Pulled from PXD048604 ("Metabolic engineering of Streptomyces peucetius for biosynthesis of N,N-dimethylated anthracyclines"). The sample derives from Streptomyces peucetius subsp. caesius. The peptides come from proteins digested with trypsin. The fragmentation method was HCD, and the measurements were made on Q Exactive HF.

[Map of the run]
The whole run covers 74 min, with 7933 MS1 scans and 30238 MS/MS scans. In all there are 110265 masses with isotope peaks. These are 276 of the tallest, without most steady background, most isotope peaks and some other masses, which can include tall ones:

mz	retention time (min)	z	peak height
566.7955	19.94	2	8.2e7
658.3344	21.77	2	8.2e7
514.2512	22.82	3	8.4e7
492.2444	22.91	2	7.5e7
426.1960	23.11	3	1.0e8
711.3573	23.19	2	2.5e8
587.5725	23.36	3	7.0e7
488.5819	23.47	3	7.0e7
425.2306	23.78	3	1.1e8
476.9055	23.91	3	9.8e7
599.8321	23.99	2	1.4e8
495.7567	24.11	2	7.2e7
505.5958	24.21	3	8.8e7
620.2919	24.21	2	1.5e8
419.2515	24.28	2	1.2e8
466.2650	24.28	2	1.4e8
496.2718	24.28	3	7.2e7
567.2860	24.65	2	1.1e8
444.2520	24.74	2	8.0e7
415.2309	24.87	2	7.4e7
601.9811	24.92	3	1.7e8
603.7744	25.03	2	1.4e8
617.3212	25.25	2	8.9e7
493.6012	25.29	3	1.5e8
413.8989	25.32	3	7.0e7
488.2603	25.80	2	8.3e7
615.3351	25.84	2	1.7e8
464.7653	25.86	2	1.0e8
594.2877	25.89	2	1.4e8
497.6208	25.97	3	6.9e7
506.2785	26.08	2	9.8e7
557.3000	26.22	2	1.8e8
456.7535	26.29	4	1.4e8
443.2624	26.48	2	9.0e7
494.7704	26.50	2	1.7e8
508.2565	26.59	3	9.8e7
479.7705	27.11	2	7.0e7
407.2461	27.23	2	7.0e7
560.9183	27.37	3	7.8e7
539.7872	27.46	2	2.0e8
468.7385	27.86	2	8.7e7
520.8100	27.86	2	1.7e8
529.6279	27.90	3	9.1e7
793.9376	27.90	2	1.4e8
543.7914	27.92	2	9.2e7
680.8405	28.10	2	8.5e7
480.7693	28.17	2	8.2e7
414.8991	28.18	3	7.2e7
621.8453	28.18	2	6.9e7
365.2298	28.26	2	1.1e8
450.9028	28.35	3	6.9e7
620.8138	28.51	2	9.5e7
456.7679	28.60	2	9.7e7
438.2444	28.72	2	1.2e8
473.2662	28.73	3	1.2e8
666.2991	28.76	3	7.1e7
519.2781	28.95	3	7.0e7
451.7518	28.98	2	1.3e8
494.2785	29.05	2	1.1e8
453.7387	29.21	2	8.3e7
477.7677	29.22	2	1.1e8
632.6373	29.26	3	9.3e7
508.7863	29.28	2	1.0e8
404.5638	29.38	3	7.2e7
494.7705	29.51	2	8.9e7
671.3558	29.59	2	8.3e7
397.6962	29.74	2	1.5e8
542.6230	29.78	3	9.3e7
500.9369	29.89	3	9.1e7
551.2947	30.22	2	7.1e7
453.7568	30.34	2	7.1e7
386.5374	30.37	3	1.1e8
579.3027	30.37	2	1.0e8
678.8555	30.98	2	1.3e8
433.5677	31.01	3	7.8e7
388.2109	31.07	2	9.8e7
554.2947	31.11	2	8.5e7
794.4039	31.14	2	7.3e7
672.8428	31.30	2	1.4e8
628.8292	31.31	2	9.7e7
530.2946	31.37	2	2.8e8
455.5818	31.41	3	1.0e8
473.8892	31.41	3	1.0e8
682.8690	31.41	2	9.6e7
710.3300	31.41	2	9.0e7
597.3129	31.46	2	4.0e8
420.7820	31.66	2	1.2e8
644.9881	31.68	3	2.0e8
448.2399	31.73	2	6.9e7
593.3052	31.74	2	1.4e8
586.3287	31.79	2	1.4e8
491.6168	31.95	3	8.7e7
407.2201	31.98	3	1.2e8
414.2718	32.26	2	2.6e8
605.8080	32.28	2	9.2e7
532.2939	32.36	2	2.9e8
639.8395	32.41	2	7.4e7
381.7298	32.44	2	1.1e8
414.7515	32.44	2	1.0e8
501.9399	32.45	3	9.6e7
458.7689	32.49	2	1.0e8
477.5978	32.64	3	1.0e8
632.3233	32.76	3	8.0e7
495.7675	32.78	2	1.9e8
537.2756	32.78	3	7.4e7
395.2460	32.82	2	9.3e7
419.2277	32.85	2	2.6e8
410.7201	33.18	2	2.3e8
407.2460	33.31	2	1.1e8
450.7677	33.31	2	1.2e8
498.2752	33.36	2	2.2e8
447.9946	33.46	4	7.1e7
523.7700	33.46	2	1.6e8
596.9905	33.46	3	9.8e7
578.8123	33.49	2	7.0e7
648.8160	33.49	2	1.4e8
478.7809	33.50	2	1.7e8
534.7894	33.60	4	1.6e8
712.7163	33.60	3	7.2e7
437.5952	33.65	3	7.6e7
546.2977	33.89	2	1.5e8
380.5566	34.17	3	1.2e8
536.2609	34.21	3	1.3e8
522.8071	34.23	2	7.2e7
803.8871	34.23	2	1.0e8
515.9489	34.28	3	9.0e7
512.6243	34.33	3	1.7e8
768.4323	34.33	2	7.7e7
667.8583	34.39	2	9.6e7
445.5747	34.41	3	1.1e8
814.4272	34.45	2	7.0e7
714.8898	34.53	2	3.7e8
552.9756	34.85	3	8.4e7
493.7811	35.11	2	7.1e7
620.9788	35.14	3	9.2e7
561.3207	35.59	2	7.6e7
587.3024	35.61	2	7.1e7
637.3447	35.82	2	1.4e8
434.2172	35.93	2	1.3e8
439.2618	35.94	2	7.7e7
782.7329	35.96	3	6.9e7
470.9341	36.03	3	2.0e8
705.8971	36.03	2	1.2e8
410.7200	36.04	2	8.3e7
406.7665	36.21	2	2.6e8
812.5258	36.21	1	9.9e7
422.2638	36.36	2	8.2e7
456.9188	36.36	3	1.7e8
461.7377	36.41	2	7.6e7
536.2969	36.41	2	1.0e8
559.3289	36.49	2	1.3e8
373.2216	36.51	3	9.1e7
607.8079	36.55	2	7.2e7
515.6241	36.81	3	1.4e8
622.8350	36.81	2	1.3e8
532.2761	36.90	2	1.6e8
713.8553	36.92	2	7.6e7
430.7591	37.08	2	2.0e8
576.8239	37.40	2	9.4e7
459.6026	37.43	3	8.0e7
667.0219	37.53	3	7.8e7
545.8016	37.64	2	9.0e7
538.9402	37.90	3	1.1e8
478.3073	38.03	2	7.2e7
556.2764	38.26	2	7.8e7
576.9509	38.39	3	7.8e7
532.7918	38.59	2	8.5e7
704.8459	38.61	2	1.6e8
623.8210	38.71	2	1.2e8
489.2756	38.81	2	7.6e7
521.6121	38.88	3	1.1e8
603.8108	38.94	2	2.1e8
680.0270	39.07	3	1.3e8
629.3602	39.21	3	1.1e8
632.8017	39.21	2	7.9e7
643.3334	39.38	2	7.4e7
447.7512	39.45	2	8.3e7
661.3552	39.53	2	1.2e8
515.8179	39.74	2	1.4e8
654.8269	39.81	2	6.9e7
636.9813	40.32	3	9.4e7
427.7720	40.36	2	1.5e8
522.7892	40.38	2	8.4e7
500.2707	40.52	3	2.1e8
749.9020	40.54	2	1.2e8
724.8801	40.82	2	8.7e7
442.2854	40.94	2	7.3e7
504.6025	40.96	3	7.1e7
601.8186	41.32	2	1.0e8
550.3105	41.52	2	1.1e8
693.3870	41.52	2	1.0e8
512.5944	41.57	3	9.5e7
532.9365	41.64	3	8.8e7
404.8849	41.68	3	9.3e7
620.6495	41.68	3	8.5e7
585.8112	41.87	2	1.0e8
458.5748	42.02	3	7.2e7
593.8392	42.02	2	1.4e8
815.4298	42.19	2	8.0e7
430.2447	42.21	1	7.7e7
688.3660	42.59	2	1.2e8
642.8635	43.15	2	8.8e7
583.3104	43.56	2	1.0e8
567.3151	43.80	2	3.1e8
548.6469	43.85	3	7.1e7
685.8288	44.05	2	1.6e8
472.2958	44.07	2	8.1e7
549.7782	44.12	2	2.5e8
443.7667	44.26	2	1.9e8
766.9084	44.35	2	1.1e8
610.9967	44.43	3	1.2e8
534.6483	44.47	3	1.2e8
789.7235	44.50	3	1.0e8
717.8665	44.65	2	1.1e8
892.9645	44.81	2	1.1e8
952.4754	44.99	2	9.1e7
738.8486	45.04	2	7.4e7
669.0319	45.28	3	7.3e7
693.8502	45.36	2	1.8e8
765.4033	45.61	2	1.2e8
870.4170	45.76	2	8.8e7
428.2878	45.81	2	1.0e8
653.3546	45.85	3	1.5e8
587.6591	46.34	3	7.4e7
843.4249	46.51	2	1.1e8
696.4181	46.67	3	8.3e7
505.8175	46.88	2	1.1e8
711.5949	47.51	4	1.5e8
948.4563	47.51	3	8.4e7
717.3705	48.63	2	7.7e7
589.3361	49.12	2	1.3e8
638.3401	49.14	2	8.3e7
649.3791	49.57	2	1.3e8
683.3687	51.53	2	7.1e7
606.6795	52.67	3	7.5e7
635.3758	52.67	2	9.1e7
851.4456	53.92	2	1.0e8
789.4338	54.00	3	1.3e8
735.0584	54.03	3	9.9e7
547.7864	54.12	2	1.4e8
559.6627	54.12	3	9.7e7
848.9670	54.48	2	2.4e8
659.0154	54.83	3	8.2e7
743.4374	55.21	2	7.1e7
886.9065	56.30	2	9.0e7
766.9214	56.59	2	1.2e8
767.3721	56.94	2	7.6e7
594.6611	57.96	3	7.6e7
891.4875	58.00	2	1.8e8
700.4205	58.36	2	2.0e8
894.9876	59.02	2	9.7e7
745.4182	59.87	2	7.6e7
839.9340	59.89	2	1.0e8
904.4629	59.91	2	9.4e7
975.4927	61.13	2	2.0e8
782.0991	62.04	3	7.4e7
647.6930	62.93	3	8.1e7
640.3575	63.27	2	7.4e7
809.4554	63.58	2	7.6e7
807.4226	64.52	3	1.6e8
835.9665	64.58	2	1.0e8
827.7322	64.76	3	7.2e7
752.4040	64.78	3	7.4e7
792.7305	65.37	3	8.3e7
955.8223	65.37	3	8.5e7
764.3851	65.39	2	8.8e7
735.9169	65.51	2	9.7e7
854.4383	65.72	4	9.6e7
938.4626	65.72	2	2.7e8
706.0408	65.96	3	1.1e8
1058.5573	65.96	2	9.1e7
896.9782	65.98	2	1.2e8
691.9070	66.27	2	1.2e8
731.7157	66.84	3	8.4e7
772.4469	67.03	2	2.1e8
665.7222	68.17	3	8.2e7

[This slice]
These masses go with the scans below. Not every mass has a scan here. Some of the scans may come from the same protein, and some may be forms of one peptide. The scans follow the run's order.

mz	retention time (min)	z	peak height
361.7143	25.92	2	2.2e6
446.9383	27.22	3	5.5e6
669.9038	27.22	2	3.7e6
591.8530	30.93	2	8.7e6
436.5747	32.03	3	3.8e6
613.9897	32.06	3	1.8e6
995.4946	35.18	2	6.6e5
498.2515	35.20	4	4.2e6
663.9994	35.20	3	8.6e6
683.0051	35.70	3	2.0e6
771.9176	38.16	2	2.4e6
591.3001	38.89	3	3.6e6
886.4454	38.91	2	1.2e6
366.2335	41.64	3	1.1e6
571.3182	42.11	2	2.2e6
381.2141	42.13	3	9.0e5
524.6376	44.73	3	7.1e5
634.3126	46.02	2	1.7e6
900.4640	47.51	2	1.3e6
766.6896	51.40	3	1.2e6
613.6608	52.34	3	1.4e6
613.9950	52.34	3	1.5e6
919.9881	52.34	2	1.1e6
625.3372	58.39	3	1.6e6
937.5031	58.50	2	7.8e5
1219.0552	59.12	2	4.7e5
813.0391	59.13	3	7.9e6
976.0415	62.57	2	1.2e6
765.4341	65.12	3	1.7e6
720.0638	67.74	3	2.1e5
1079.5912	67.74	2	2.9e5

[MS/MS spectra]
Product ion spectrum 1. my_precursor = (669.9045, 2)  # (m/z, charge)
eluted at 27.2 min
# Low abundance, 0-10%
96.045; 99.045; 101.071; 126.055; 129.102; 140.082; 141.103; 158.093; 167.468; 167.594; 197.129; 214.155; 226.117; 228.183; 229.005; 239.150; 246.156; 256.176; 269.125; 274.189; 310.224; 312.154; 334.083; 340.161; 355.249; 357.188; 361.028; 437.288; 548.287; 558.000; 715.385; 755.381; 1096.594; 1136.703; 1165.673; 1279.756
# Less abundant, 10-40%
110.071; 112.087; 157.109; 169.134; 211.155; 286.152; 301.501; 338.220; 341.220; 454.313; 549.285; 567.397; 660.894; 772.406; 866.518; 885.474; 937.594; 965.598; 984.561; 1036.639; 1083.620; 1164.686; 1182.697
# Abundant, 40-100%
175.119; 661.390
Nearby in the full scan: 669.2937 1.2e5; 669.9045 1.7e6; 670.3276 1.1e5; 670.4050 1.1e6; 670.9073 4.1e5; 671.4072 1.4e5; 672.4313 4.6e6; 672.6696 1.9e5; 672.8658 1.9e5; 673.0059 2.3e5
Shortlist:
  RVVVIGGGQVAQR	85%
  RVVVLGGGQVAQR	15%
Peak annotations, assuming the first: 101.071 Imm-Q, 112.087 Imm-R-NH3, 157.109 y1-H2O, 158.093 y1-NH3, 175.119 y1, 228.183 a2, 239.150 b2-NH3, 256.176 b2, 286.152 y2-NH3, 338.220 b3-NH3, 341.220 b7++, 355.249 b3, 357.188 y3-NH3, 437.288 b4-NH3, 454.313 b4, 567.397 b5, 660.894 parent-H2O++, 661.390 parent-NH3++, 715.385 y7, 755.381 y8-NH3, 772.406 y8, 866.518 b9, 885.474 y9, 937.594 a10, 965.598 b10, 984.561 y10, 1036.639 b11, 1083.620 y11, 1164.686 b12, 1165.673 y12-NH3, 1182.697 y12

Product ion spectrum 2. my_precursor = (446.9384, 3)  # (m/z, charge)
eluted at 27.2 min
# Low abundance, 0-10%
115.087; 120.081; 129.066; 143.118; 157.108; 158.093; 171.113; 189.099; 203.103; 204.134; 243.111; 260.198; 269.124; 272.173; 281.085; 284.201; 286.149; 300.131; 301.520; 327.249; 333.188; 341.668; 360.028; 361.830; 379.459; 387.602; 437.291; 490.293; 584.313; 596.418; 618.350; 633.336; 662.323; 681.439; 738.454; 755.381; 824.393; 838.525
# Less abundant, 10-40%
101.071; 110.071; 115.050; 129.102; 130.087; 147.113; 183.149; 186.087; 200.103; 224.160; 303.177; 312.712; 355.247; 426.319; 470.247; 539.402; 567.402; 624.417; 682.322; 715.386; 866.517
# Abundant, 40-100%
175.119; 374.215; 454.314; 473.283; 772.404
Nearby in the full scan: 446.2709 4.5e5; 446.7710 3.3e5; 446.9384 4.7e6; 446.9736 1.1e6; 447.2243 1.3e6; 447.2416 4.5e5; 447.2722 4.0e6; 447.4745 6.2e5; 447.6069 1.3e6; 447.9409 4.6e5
The same neutral mass as scan 1, in a different charge state and at about the same time. The peaks in common include that scan's b3, b4, b5, b9, y1, y7 and y8.
Shortlist:
  RVVVIGGGQVAQR	85%
  RVVVLGGGQVAQR	15%
Peak annotations, assuming the first: 101.071 Imm-Q, 115.050 internal GG, 120.081 b2-NH3++, 143.118 internal IG-CO, 157.108 y1-H2O, 158.093 y1-NH3, 171.113 internal IG, 175.119 y1, 186.087 internal GQ, 200.103 internal AQ, 243.111 internal GGQ, 284.201 b5++, 286.149 y2-NH3, 300.131 internal GGGQ, 303.177 y2, 312.712 b6++, 327.249 a3, 355.247 b3, 374.215 y3, 426.319 a4, 437.291 b4-NH3, 454.314 b4, 473.283 y4, 539.402 a5, 567.402 b5, 584.313 y5-NH3, 624.417 b6, 681.439 b7, 715.386 y7, 738.454 b8, 755.381 y8-NH3, 772.404 y8, 838.525 a9, 866.517 b9

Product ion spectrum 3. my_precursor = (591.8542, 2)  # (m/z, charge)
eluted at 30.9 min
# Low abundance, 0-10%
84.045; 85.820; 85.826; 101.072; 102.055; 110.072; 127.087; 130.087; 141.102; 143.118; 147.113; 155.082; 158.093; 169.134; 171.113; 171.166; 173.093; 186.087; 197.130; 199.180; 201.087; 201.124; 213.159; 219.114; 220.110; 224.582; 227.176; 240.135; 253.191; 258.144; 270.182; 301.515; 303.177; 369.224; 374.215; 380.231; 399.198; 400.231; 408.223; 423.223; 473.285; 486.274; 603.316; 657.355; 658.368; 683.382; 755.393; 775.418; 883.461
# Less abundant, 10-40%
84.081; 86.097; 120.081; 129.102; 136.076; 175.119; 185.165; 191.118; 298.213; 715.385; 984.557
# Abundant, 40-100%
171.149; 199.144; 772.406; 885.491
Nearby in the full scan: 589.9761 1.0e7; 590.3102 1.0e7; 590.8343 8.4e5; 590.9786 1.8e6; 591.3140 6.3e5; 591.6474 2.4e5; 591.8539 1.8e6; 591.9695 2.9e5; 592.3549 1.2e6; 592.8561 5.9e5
Relative to scan 2, this peptide measures about 156.10 Da lighter. Shared peaks include scan 2's y1, y2, y3, y4, y7 and y8. Moved by the same mass: that scan's b3 to 199.144 (b2 here), b4 to 298.213 (b3 here).
Shortlist:
  VVVIGGGQVAQR	85%
  VVVLGGGQVAQR	15%
Peak annotations, assuming the first: 84.045 Imm-Q-NH3, 86.097 Imm-L/I, 101.072 Imm-Q, 143.118 internal IG-CO, 158.093 y1-NH3, 171.113 internal IG, 171.149 a2, 175.119 y1, 185.165 internal VI-CO, 186.087 internal GQ, 199.144 b2, 213.159 internal VI, 270.182 internal VIG, 298.213 b3, 303.177 y2, 374.215 y3, 473.285 y4, 658.368 y6, 715.385 y7, 772.406 y8, 885.491 y9, 984.557 y10

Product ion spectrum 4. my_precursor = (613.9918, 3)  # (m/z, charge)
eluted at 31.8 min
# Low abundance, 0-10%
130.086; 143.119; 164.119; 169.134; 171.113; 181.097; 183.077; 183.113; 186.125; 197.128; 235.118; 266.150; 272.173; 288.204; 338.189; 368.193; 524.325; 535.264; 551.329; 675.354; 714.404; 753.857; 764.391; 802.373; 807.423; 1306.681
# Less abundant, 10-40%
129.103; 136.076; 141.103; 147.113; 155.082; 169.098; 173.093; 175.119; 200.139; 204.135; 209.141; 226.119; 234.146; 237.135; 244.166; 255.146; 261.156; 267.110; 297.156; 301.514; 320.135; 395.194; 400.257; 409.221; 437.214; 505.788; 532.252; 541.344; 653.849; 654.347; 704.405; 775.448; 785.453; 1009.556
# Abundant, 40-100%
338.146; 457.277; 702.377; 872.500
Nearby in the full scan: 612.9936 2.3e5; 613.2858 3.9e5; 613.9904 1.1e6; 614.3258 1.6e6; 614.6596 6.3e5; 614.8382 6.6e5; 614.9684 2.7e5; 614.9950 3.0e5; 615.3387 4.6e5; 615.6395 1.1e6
Shortlist:
  AEHVPPAEHPAYPVGLR	99%
Peak annotations: 136.076 Imm-Y, 141.103 internal PA-CO, 143.119 internal GL-CO, 169.098 internal PA, 169.134 internal VP-CO, 171.113 internal GL, 173.093 a2, 175.119 y1, 183.077 b2-H2O, 197.128 internal VP, 209.141 internal HV-CO, 235.118 internal HP, 237.135 internal HV, 266.150 internal PPA, 267.110 internal EH, 288.204 y2, 320.135 b3-H2O, 338.146 b3, 395.194 internal PPAE, 409.221 a4, 437.214 b4, 524.325 y5-NH3, 532.252 internal PPAEH, 541.344 y5, 653.849 y12++, 654.347 y12++ iso1, 702.377 y13++, 704.405 y6, 775.448 y7, 872.500 y8, 1009.556 y9, 1306.681 y12

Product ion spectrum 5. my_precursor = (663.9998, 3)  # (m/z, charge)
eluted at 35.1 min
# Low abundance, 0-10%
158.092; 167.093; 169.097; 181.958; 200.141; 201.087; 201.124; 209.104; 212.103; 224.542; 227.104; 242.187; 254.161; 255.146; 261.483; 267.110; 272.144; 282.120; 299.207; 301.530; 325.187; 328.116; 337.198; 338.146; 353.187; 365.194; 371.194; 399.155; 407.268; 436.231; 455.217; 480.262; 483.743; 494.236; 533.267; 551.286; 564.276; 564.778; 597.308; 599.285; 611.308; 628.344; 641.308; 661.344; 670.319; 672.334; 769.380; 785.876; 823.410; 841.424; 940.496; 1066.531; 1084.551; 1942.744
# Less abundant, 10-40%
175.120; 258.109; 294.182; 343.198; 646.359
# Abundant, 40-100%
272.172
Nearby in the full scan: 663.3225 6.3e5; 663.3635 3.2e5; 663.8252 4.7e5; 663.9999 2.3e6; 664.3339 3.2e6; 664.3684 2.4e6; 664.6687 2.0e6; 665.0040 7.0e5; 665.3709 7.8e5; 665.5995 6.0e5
Shortlist:
  GVAHEFTVVSGHVAPDDPR	99%
Peak annotations: 158.092 y1-NH3, 169.097 internal AP, 175.120 y1, 200.141 a3, 201.124 internal TV, 209.104 internal AH, 254.161 y2-H2O, 255.146 y2-NH3, 267.110 internal HE, 272.172 y2, 282.120 internal SGH, 328.116 internal PDD, 337.198 a4, 338.146 internal AHE, 343.198 internal VVSG, 365.194 b4, 399.155 internal APDD, 494.236 b5, 599.285 y5, 611.308 b12++, 641.308 b6, 670.319 y6, 769.380 y7, 823.410 b8-H2O, 841.424 b8, 940.496 b9, 1066.531 b11-H2O, 1084.551 b11

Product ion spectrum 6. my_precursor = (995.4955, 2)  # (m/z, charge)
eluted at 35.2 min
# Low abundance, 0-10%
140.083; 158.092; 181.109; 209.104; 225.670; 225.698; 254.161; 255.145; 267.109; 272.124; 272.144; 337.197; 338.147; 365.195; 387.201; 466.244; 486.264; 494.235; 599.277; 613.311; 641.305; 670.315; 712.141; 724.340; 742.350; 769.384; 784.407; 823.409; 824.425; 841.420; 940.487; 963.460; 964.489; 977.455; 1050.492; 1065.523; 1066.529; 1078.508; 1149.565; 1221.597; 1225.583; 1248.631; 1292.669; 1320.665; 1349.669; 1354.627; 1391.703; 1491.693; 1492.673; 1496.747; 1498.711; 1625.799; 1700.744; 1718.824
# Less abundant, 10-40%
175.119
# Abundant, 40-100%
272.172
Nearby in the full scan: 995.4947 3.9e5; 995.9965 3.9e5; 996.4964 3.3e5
Same neutral mass as scan 5, in a different charge state and at about the same time. Recurring here: scan 5's b6, b8, b9, y1, y2, y5, y6 and y7.
Shortlist:
  GVAHEFTVVSGHVAPDDPR	99%
Peak annotations: 158.092 y1-NH3, 175.119 y1, 181.109 internal AH-CO, 209.104 internal AH, 254.161 y2-H2O, 255.145 y2-NH3, 267.109 internal HE, 272.172 y2, 337.197 a4, 338.147 internal AHE, 365.195 b4, 387.201 y3, 494.235 b5, 599.277 y5, 613.311 a6, 641.305 b6, 670.315 y6, 724.340 b7-H2O, 742.350 b7, 769.384 y7, 823.409 b8-H2O, 841.420 b8, 940.487 b9, 963.460 y9, 1050.492 y10, 1066.529 b11-H2O, 1149.565 y11, 1221.597 b12, 1248.631 y12, 1292.669 a13, 1320.665 b13, 1349.669 y13, 1391.703 b14, 1496.747 y14, 1625.799 y15, 1718.824 b17

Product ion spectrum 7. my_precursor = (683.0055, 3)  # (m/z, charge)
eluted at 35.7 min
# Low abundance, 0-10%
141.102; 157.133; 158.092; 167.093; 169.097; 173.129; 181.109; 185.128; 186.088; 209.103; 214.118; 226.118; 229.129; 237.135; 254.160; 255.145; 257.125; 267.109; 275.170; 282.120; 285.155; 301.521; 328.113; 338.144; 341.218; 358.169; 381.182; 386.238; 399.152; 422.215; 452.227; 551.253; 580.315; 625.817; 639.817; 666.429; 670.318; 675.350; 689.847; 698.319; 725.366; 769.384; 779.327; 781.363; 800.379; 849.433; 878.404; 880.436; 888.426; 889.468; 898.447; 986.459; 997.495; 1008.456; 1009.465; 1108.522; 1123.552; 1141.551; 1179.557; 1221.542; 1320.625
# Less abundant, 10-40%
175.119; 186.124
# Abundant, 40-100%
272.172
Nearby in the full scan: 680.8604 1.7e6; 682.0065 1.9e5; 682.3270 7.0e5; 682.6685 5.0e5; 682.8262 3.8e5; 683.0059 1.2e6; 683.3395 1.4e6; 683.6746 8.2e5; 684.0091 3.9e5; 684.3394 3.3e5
Against scan 5, the neutral mass is about 57.02 Da heavier. The peaks in common include scan 5's y1, y2, y6 and y7. Moved by the same mass: scan 5's b4 to 422.215, b5 to 551.253, b6 to 698.319, b8 to 898.447, b9 to 997.495.
Shortlist:
  (+57.02)-GVAHEFTVVSGHVAPDDPR	75%
  none of these	25%
Peak annotations: 141.102 internal AP-CO, 158.092 y1-NH3, 169.097 internal AP, 175.119 y1, 181.109 internal AH-CO, 186.124 a2, 209.103 internal AH, 214.118 b2, 237.135 internal HV, 254.160 y2-H2O, 255.145 y2-NH3, 267.109 internal HE, 272.172 y2, 282.120 internal SGH, 285.155 b3, 328.113 internal PDD, 338.144 internal AHE, 399.152 internal APDD, 422.215 b4, 551.253 b5, 639.817 b12++, 670.318 y6, 675.350 y13++, 698.319 b6, 769.384 y7, 781.363 b7-H2O, 880.436 b8-H2O, 888.426 b17++, 898.447 b8, 997.495 b9, 1123.552 b11-H2O, 1141.551 b11

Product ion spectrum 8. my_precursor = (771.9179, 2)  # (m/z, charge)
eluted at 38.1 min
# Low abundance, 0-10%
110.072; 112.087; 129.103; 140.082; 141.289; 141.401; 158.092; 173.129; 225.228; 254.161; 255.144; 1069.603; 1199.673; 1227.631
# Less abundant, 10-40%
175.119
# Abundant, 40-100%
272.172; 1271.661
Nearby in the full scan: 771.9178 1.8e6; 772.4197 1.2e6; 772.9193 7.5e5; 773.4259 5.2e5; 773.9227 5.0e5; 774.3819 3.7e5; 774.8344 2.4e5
Shortlist:
  SDGVTVAVLTGRDPR	60%
  none of these	40%
Peak annotations: 112.087 Imm-R-NH3, 158.092 y1-NH3, 175.119 y1, 254.161 y2-H2O, 255.144 y2-NH3, 272.172 y2, 1271.661 b13

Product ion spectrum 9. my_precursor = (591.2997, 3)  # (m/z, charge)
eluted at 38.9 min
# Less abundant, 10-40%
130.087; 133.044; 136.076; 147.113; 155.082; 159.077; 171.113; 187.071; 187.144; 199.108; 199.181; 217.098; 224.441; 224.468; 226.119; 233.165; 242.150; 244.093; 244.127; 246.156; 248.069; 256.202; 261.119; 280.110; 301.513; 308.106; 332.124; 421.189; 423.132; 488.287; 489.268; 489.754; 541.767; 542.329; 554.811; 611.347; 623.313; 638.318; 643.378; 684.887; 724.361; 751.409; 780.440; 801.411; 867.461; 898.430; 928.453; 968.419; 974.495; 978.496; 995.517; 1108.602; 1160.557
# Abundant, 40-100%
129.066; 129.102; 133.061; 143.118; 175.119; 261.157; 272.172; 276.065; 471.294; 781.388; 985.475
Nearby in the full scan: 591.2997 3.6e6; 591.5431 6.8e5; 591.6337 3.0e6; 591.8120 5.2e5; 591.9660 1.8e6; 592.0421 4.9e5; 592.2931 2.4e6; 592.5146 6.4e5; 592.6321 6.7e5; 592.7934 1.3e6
Shortlist:
  GADC(+57.02)FLIQSHTAPINK	99%
Peak annotations: 129.066 b2, 129.102 y1-H2O, 130.087 y1-NH3, 133.044 Imm-C(cam), 147.113 y1, 244.093 b3, 244.127 y2-NH3, 261.157 y2, 421.189 internal C(+57.02)FL, 423.132 internal DC(+57.02)F, 471.294 y4, 489.268 y9-H2O++, 489.754 y9-NH3++, 542.329 y5, 554.811 y10++, 611.347 y11++, 643.378 y6, 684.887 y12++, 780.440 y7, 867.461 y8, 978.496 y9-NH3, 995.517 y9, 1108.602 y10

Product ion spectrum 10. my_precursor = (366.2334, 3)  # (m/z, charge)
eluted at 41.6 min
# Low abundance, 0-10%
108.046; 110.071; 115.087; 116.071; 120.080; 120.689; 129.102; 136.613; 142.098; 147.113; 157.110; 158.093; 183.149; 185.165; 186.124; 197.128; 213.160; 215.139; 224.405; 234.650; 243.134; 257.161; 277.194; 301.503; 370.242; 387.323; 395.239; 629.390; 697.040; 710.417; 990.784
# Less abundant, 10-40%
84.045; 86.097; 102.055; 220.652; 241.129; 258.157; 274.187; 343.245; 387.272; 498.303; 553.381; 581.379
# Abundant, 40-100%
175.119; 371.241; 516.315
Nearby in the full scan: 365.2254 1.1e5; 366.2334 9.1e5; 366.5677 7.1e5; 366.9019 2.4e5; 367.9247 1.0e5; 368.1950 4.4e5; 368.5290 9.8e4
Shortlist:
  TRLPLEIVR	99%
Peak annotations: 84.045 Imm-E-H2O, 86.097 Imm-L/I, 102.055 Imm-E, 157.110 y1-H2O, 158.093 y1-NH3, 175.119 y1, 185.165 internal IV-CO, 186.124 b3++, 213.160 internal IV, 215.139 internal LE-CO, 234.650 b4++, 241.129 b2-NH3, 243.134 internal LE, 257.161 y2-NH3, 258.157 b2, 274.187 y2, 343.245 a3, 370.242 y3-NH3, 371.241 b3, 387.272 y3, 498.303 y4-H2O, 516.315 y4, 553.381 a5, 581.379 b5, 710.417 b6

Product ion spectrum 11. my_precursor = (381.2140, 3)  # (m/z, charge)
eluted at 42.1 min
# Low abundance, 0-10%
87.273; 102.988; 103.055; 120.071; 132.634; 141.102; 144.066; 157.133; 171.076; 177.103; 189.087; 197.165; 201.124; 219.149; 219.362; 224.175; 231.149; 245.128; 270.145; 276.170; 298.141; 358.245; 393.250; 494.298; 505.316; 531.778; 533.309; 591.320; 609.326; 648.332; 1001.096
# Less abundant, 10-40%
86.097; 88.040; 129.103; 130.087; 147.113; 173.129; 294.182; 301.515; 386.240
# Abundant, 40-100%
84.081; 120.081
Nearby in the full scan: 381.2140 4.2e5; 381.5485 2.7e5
Shortlist:
  KLSGFDTVFK	99%
Peak annotations: 84.081 Imm-K-NH3, 86.097 Imm-L/I, 88.040 Imm-D, 120.081 Imm-F, 129.103 y1-H2O, 130.087 y1-NH3, 147.113 y1, 173.129 internal LS-CO, 201.124 internal LS, 224.175 b2-H2O, 276.170 y2-H2O, 294.182 y2, 358.245 a4, 386.240 b4, 393.250 y3, 494.298 y4, 505.316 a5, 533.309 b5, 591.320 y5-H2O, 609.326 y5, 648.332 b6

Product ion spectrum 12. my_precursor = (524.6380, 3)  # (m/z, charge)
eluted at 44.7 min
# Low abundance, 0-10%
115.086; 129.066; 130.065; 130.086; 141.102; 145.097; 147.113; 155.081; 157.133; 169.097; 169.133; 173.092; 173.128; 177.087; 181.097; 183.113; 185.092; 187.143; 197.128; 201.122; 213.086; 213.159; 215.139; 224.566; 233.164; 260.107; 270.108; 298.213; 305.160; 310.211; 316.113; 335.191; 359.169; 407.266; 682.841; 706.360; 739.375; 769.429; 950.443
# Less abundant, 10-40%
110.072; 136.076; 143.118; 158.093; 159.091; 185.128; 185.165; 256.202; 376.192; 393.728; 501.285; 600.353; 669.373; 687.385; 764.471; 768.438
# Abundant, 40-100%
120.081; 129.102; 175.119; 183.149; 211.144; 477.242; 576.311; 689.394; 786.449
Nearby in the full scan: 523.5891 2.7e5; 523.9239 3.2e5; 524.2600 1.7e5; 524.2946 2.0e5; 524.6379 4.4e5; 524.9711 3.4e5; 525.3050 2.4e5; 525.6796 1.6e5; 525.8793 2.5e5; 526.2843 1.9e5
Shortlist:
  KLMGAVSVPLVTSNR	99%
Peak annotations: 129.066 internal GA, 158.093 y1-NH3, 169.133 internal VP-CO, 173.128 internal VT-CO, 175.119 y1, 183.113 internal VT-H2O, 183.149 internal PL-CO, 185.165 internal LV-CO, 197.128 internal VP, 201.122 internal VT, 211.144 internal PL, 213.159 internal LV, 260.107 internal MGA, 310.211 internal VPL, 335.191 b7-H2O++, 359.169 y3-NH3, 376.192 y3, 393.728 b8++, 477.242 y4, 501.285 b5, 576.311 y5, 600.353 b6, 669.373 b7-H2O, 687.385 b7, 689.394 y6, 768.438 b8-H2O, 769.429 b8-NH3, 786.449 b8

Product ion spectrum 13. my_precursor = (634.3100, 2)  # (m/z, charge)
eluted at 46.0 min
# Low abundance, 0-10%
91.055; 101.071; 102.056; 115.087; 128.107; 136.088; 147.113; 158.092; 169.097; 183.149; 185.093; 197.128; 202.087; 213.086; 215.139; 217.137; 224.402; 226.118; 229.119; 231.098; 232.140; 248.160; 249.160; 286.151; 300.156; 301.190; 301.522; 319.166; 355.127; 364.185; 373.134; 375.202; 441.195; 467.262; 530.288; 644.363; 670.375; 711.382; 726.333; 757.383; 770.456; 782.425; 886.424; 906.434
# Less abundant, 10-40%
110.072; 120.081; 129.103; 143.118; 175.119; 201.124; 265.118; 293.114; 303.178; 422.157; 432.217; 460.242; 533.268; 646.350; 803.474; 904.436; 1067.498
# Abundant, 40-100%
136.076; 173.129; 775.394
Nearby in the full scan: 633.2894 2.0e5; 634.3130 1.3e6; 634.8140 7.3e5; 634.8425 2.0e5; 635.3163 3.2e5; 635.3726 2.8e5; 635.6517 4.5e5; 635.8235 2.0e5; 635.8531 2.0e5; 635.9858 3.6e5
Shortlist:
  SLYEELTEAGR	90%
Peak annotations: 102.056 Imm-E, 136.076 Imm-Y, 158.092 y1-NH3, 173.129 a2, 175.119 y1, 197.128 internal LT-H2O, 201.124 b2, 213.086 internal TE-H2O, 215.139 internal LT, 231.098 internal TE, 232.140 y2, 265.118 internal YE-CO, 286.151 y3-NH3, 293.114 internal YE, 303.178 y3, 364.185 b3, 422.157 internal YEE, 432.217 y4, 533.268 y5, 646.350 y6, 757.383 y7-H2O, 775.394 y7, 886.424 y8-H2O, 904.436 y8, 1067.498 y9

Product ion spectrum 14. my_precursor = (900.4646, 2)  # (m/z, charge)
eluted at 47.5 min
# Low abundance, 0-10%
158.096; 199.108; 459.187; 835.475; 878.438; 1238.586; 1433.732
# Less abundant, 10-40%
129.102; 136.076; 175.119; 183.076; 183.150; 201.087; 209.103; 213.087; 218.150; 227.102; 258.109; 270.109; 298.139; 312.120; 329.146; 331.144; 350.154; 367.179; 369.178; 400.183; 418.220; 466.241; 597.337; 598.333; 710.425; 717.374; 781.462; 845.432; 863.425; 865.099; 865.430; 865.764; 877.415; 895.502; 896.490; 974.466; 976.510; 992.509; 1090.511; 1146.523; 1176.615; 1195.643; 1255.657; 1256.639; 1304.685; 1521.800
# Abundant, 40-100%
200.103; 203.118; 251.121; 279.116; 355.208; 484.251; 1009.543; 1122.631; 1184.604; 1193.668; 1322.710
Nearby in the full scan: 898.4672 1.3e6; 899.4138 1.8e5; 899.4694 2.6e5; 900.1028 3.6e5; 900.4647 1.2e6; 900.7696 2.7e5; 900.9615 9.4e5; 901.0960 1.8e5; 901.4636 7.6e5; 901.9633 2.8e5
Shortlist:
  FMAQEAINNALIEHAK	99%
Peak annotations: 129.102 y1-H2O, 183.076 internal EA-H2O, 200.103 internal AQ, 201.087 internal EA, 209.103 internal HA, 218.150 y2, 251.121 a2, 258.109 internal QE, 279.116 b2, 329.146 internal AQE, 331.144 internal MAQ, 350.154 b3, 355.208 y3, 400.183 internal AQEA, 466.241 y4-H2O, 484.251 y4, 597.337 y5, 710.425 y6, 717.374 y13-NH3++, 781.462 y7, 895.502 y8, 992.509 y9-NH3, 1009.543 y9, 1090.511 b10, 1122.631 y10, 1193.668 y11, 1304.685 y12-H2O, 1322.710 y12, 1433.732 y13-NH3, 1521.800 y14
Another precursor seems to contribute: THGAGPADAVGPDPEAAPIEEQGLGWR (3+), giving 175.119 y1, 418.220 y3, 845.432 y7, 877.415 b10, 974.466 y8, 1146.523 b13, 1184.604 y10

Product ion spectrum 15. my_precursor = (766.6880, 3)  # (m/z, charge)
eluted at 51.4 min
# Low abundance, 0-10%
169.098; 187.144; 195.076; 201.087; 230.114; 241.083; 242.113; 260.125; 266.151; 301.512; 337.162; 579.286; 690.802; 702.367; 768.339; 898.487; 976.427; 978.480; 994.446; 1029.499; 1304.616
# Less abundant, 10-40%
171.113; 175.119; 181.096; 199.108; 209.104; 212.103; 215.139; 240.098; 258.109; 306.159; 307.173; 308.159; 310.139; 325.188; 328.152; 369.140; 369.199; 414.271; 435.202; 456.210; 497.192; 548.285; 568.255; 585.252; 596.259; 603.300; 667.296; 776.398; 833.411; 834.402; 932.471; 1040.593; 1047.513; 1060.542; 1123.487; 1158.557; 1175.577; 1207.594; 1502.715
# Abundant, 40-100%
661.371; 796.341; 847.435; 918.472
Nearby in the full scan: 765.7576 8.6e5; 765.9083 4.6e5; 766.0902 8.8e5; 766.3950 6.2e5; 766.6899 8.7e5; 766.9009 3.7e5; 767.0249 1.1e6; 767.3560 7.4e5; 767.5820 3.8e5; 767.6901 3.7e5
Shortlist:
  HAGAC(+57.02)VAEPTEQEAADLLEMR	99%
Peak annotations: 171.113 internal VA, 175.119 y1, 181.096 internal PT-H2O, 199.108 internal PT, 201.087 internal AE, 209.104 b2, 230.114 internal EQ-CO, 240.098 internal EQ-H2O, 258.109 internal EQ, 306.159 y2, 310.139 internal EPT-H2O, 328.152 internal EPT, 337.162 b4, 435.202 y3, 456.210 internal PTEQ, 497.192 b5, 548.285 y4, 579.286 y10-H2O++, 585.252 internal PTEQE, 596.259 b6, 661.371 y5, 667.296 b7, 690.802 b13++, 776.398 y6, 796.341 b8, 847.435 y7, 918.472 y8, 976.427 b10-H2O, 994.446 b10, 1029.499 y9-H2O, 1047.513 y9, 1123.487 b11, 1158.557 y10-NH3, 1175.577 y10, 1304.616 y11, 1502.715 y13

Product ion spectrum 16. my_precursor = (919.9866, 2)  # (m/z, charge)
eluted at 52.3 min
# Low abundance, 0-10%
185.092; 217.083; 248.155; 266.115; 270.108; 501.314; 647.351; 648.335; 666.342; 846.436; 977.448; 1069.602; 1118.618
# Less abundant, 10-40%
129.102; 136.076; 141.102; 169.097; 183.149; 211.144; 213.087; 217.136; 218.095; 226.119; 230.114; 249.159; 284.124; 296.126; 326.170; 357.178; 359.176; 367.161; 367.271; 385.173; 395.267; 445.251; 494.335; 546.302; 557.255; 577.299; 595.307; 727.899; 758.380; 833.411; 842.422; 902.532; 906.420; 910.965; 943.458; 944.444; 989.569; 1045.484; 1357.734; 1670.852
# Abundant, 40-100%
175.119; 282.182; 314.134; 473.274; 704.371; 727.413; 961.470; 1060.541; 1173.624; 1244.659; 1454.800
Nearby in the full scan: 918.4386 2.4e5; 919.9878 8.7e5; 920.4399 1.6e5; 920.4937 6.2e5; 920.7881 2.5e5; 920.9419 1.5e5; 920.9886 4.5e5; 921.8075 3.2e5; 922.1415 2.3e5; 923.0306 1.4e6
Shortlist:
  APDTPLALVQEGTTAAQR	99%
Peak annotations: 141.102 a2, 169.097 b2, 175.119 y1, 183.149 internal PL-CO, 185.092 internal PD-CO, 211.144 internal PL, 213.087 internal PD, 217.083 internal DT, 266.115 b3-H2O, 282.182 internal PLA, 284.124 b3, 296.126 internal PDT-H2O, 314.134 internal PDT, 357.178 a4, 367.161 b4-H2O, 385.173 b4, 395.267 internal PLAL, 445.251 y4, 494.335 internal PLALV, 546.302 y5, 577.299 b6-H2O, 595.307 b6, 647.351 y6, 648.335 b7-H2O, 666.342 b7, 704.371 y7, 727.899 y14++, 833.411 y8, 910.965 parent-H2O++, 943.458 y9-H2O, 944.444 y9-NH3, 961.470 y9, 1060.541 y10, 1173.624 y11, 1244.659 y12, 1357.734 y13, 1454.800 y14, 1670.852 y16

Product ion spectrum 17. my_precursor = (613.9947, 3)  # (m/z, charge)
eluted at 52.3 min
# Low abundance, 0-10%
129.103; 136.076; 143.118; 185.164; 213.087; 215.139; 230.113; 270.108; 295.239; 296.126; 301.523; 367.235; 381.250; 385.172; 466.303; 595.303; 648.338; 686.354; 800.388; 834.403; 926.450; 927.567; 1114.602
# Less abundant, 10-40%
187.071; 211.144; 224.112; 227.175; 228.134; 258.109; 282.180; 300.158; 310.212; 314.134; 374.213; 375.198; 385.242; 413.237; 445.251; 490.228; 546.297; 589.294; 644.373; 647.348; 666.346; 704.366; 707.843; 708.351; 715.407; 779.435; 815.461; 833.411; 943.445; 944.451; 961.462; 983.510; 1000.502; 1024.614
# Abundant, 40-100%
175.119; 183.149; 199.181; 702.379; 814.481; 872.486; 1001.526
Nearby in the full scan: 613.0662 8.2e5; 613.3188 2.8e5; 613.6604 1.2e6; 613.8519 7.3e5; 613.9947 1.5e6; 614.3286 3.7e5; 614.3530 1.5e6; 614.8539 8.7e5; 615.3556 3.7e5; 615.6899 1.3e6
Shortlist:
  APDTPLALVQEGTTAAQR with an M+1 precursor	99%
Peak annotations: 175.119 y1, 282.180 internal PLA, 296.126 internal PDT-H2O, 314.134 internal PDT, 374.213 y3, 385.172 b4, 445.251 y4, 546.297 y5, 595.303 b6, 647.348 y6, 648.338 b7-H2O, 666.346 b7, 686.354 y7-H2O, 704.366 y7, 779.435 b8, 833.411 y8, 943.445 y9-H2O, 944.451 y9-NH3, 961.462 y9

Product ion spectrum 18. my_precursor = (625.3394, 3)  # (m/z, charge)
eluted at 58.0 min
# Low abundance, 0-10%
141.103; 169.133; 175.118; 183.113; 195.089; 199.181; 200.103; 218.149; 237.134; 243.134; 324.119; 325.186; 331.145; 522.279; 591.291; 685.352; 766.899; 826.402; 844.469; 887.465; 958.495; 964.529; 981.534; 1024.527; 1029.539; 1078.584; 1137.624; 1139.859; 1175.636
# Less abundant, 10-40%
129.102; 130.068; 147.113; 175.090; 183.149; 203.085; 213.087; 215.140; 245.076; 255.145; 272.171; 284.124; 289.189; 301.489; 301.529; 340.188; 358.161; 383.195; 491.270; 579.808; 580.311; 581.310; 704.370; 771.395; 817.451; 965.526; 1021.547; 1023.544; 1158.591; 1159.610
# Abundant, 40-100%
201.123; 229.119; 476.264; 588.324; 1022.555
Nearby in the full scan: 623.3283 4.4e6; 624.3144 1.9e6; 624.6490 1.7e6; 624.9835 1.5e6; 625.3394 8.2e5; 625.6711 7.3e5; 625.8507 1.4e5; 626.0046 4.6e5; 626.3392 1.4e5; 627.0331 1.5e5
Shortlist:
  DLLDELPPHVEVIDAAK	99%
Peak annotations: 129.102 y1-H2O, 147.113 y1, 201.123 a2, 218.149 y2, 229.119 b2, 289.189 y3, 340.188 internal ELP, 358.161 internal LDE, 491.270 y9++, 579.808 y11-NH3++, 580.311 y11-NH3++ iso1, 588.324 y11++, 766.899 y14++, 844.469 y8, 981.534 y9, 1078.584 y10, 1175.636 y11

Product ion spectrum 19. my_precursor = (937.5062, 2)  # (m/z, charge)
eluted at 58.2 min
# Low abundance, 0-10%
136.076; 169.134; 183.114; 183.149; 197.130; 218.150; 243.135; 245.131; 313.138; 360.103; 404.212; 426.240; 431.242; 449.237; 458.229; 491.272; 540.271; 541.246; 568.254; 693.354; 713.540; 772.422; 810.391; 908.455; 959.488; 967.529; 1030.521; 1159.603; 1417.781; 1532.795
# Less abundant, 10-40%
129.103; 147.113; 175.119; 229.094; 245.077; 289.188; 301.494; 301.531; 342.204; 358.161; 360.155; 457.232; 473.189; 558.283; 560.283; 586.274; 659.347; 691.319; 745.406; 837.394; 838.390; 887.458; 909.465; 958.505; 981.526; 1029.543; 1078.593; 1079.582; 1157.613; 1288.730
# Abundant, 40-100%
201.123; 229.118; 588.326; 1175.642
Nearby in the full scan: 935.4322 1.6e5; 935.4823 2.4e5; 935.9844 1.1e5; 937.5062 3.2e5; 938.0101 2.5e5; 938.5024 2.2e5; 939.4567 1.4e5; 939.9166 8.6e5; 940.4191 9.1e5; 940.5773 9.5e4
The same neutral mass as scan 18, at another charge and at about the same time. Shared peaks include that scan's y1, y2, y3, y9, y9++, y10, y11 and y11++.
Shortlist:
  DLLDELPPHVEVIDAAK	90%
Peak annotations: 129.103 y1-H2O, 147.113 y1, 201.123 a2, 218.150 y2, 229.118 b2, 243.135 internal EL, 245.077 internal DE, 289.188 y3, 342.204 b3, 358.161 internal LDE, 404.212 y4, 431.242 internal PPHV, 457.232 b4, 491.272 y9++, 560.283 internal PPHVE, 568.254 b5-H2O, 586.274 b5, 588.326 y11++, 745.406 y7, 981.526 y9, 1030.521 b9, 1078.593 y10, 1175.642 y11, 1288.730 y12, 1417.781 y13, 1532.795 y14

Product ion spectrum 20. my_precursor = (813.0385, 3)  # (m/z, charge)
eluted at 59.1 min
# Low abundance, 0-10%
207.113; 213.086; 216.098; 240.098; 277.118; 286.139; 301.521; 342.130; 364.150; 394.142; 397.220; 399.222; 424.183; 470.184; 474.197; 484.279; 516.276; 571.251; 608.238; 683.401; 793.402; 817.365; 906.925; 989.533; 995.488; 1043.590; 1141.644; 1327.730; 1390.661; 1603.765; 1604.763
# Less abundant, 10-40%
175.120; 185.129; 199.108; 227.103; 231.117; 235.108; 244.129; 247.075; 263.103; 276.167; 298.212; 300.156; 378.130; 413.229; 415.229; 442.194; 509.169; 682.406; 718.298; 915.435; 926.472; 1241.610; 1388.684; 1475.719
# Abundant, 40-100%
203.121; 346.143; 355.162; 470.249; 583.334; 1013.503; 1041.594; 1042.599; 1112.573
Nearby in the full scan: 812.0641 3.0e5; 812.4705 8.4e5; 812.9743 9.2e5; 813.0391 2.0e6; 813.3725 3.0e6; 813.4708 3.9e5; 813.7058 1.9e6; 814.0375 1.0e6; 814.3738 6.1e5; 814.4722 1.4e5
Shortlist:
  (+42.01)-VM(+15.99)GFDPEQSFEVSDEVLGHTR	90%
Peak annotations: 175.120 y1, 199.108 internal PE-CO, 207.113 y3++, 213.086 internal DP, 216.098 internal QS, 227.103 internal PE, 235.108 internal SF, 263.103 internal FD, 276.167 y2, 277.118 internal FE, 342.130 internal DPE, 346.143 b3, 355.162 internal PEQ, 364.150 internal SFE, 397.220 y7-H2O++, 399.222 internal EVLG, 413.229 y3, 442.194 internal PEQS, 470.249 y4, 583.334 y5, 608.238 b5, 682.406 y6, 906.925 y16-NH3++, 915.435 y16++, 926.472 y8, 995.488 y9-H2O, 1013.503 y9, 1112.573 y10, 1241.610 y11, 1388.684 y12, 1475.719 y13, 1603.765 y14, 1604.763 y14 iso1

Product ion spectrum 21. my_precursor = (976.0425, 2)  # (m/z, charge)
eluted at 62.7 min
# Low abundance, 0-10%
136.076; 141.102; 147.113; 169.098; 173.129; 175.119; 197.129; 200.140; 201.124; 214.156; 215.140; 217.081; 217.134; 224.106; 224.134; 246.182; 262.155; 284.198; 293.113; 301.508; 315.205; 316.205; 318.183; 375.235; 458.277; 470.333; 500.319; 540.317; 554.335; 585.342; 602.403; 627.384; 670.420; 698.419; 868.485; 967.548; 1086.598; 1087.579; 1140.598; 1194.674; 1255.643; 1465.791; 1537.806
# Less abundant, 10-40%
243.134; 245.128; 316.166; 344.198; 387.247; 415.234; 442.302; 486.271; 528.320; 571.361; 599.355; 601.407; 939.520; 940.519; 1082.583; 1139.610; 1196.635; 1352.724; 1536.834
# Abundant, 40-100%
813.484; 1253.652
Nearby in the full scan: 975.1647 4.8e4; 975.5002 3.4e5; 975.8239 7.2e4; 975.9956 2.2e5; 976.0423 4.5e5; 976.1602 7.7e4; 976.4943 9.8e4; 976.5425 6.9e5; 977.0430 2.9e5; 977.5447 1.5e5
Shortlist:
  APFVALVGGGPGDPDLITVR	99%
Peak annotations: 141.102 a2, 169.098 b2, 173.129 internal TV-CO, 175.119 y1, 197.129 internal IT-H2O, 201.124 internal TV, 215.140 internal IT, 217.134 internal PF-CO, 245.128 internal PF, 284.198 internal VAL, 316.166 b3, 318.183 internal FVA, 344.198 internal PFV, 375.235 y3, 415.234 b4, 458.277 a5, 486.271 b5, 528.320 internal PFVAL, 571.361 a6, 599.355 b6, 601.407 y5, 627.384 internal PFVALV, 698.419 b7, 813.484 y7, 940.519 y19++, 1082.583 y10, 1139.610 y11, 1196.635 y12, 1253.652 y13, 1352.724 y14, 1465.791 y15, 1536.834 y16

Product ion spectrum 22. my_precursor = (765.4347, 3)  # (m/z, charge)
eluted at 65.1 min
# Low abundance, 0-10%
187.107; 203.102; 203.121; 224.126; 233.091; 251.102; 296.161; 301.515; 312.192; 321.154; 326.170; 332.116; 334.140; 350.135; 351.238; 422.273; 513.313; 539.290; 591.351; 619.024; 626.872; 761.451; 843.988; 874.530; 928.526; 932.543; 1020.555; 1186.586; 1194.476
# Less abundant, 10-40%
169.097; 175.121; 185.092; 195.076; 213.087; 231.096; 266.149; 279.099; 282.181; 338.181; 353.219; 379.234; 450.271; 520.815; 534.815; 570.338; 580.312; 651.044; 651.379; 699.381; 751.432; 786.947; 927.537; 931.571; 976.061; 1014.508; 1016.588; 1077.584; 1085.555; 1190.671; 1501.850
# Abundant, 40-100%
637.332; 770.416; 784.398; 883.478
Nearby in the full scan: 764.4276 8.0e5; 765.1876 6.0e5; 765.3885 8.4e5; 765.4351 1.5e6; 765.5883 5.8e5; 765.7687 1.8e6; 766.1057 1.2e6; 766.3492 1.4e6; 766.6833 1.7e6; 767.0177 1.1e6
Shortlist:
  ETLPPALAPTLIGHLAEGPLAGR	99%
Peak annotations: 175.121 y1, 203.102 a2, 213.087 b2-H2O, 231.096 b2, 266.149 internal PPA, 282.181 internal PAL, 312.192 internal TLP, 326.170 b3-H2O, 353.219 internal PALA, 379.234 internal LPPA, 450.271 internal PPALA, 513.313 y5, 539.290 y11++, 570.338 y6, 651.044 y20+++, 651.379 y20+++ iso1, 699.381 y7, 751.432 y15++, 770.416 y8, 786.947 y16++, 927.537 y19++, 976.061 y20++, 1020.555 y10, 1077.584 y11, 1190.671 y12, 1501.850 y15
Another precursor seems to contribute: YDLSEDASTETAMVFGELYR (3+), giving 279.099 b2, 338.181 y2, 580.312 y4, 637.332 y5, 784.398 y6, 1014.508 y8

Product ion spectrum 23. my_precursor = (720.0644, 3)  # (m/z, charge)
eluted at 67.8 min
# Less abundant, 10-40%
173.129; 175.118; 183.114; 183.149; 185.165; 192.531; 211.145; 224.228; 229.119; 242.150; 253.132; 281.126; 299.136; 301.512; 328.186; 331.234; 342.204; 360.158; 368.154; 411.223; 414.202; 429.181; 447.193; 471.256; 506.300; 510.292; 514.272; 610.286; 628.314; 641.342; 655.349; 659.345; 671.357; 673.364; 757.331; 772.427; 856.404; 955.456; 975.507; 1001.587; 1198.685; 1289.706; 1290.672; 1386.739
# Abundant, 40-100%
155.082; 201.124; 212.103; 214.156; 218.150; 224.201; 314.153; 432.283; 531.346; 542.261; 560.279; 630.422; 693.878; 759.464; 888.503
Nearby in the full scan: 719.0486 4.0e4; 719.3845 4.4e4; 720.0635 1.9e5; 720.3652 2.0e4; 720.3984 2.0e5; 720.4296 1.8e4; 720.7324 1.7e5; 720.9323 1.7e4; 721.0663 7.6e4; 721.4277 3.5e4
Shortlist:
  LSMLDLVPGGSSLEEVVTLAK	99%
Peak annotations: 155.082 internal PG, 173.129 a2, 183.114 b2-H2O, 201.124 b2, 212.103 internal PGG, 218.150 y2, 229.119 internal LD, 299.136 internal PGGS, 314.153 b3-H2O, 328.186 internal DLV, 331.234 y3, 342.204 internal LDL, 360.158 internal MLD, 432.283 y4, 447.193 internal SMLD, 531.346 y5, 542.261 b5-H2O, 560.279 b5, 630.422 y6, 655.349 b6-H2O, 673.364 b6, 693.878 y14++, 759.464 y7, 772.427 b7, 888.503 y8, 1001.587 y9, 1289.706 y13, 1386.739 y14

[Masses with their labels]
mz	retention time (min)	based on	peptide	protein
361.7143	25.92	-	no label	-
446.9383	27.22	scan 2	RVVVIGGGQVAQR	cobA
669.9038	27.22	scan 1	RVVVIGGGQVAQR	cobA
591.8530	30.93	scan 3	VVVIGGGQVAQR	cobA
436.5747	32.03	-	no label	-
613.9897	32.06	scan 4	AEHVPPAEHPAYPVGLR	cobA
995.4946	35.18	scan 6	GVAHEFTVVSGHVAPDDPR	cobA
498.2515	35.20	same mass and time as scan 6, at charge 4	GVAHEFTVVSGHVAPDDPR	cobA
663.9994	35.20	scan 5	GVAHEFTVVSGHVAPDDPR	cobA
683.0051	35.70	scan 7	(+57.02)-GVAHEFTVVSGHVAPDDPR (uncertain)	cobA, if the peptide is right
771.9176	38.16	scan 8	SDGVTVAVLTGRDPR (uncertain)	cobA, if the peptide is right
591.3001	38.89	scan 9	GADC(+57.02)FLIQSHTAPINK	-
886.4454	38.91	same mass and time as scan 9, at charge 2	GADC(+57.02)FLIQSHTAPINK	-
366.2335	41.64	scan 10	TRLPLEIVR	NADPH-dependent 2,4-dienoyl-CoA reductase (A0ABY6I8Q9)
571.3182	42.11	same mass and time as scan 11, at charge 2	KLSGFDTVFK	-
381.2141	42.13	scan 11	KLSGFDTVFK	-
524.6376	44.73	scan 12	KLMGAVSVPLVTSNR	NADPH-dependent 2,4-dienoyl-CoA reductase (A0ABY6I8Q9)
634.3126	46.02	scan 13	SLYEELTEAGR	NADPH-dependent 2,4-dienoyl-CoA reductase (A0ABY6I8Q9)
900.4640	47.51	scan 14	FMAQEAINNALIEHAK	cobA
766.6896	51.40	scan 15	HAGAC(+57.02)VAEPTEQEAADLLEMR	-
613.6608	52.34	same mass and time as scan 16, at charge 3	APDTPLALVQEGTTAAQR	cobA
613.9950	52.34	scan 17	APDTPLALVQEGTTAAQR with an M+1 precursor	cobA
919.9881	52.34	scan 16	APDTPLALVQEGTTAAQR	cobA
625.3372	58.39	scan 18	DLLDELPPHVEVIDAAK	cobA
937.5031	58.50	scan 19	DLLDELPPHVEVIDAAK	cobA
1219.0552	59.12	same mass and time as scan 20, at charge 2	(+42.01)-VM(+15.99)GFDPEQSFEVSDEVLGHTR	-
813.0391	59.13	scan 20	(+42.01)-VM(+15.99)GFDPEQSFEVSDEVLGHTR	-
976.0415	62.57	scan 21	APFVALVGGGPGDPDLITVR	cobA
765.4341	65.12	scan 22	ETLPPALAPTLIGHLAEGPLAGR	-
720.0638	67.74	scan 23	LSMLDLVPGGSSLEEVVTLAK	NADPH-dependent 2,4-dienoyl-CoA reductase (A0ABY6I8Q9)
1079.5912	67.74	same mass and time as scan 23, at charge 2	LSMLDLVPGGSSLEEVVTLAK	NADPH-dependent 2,4-dienoyl-CoA reductase (A0ABY6I8Q9)

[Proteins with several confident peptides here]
- Scans 1, 2, 3, 4, 5, 6, 14, 16, 17, 18, 19 and 21: 8 peptides of Uroporphyrinogen-III C-methyltransferase (cobA, A0ABY6I2D4). These scans cover residues 2-18, 23-35, 169-188, 208-224, 230-245, 302-320 and 357-374 of its 410 residues. Scans 7 and 8 may belong here too.
- Scans 10, 12, 13 and 23: 4 peptides of NADPH-dependent 2,4-dienoyl-CoA reductase (OGH68_19155, A0ABY6I8Q9). These scans cover residues 204-212, 228-248, 287-301 and 644-654 of its 684 residues.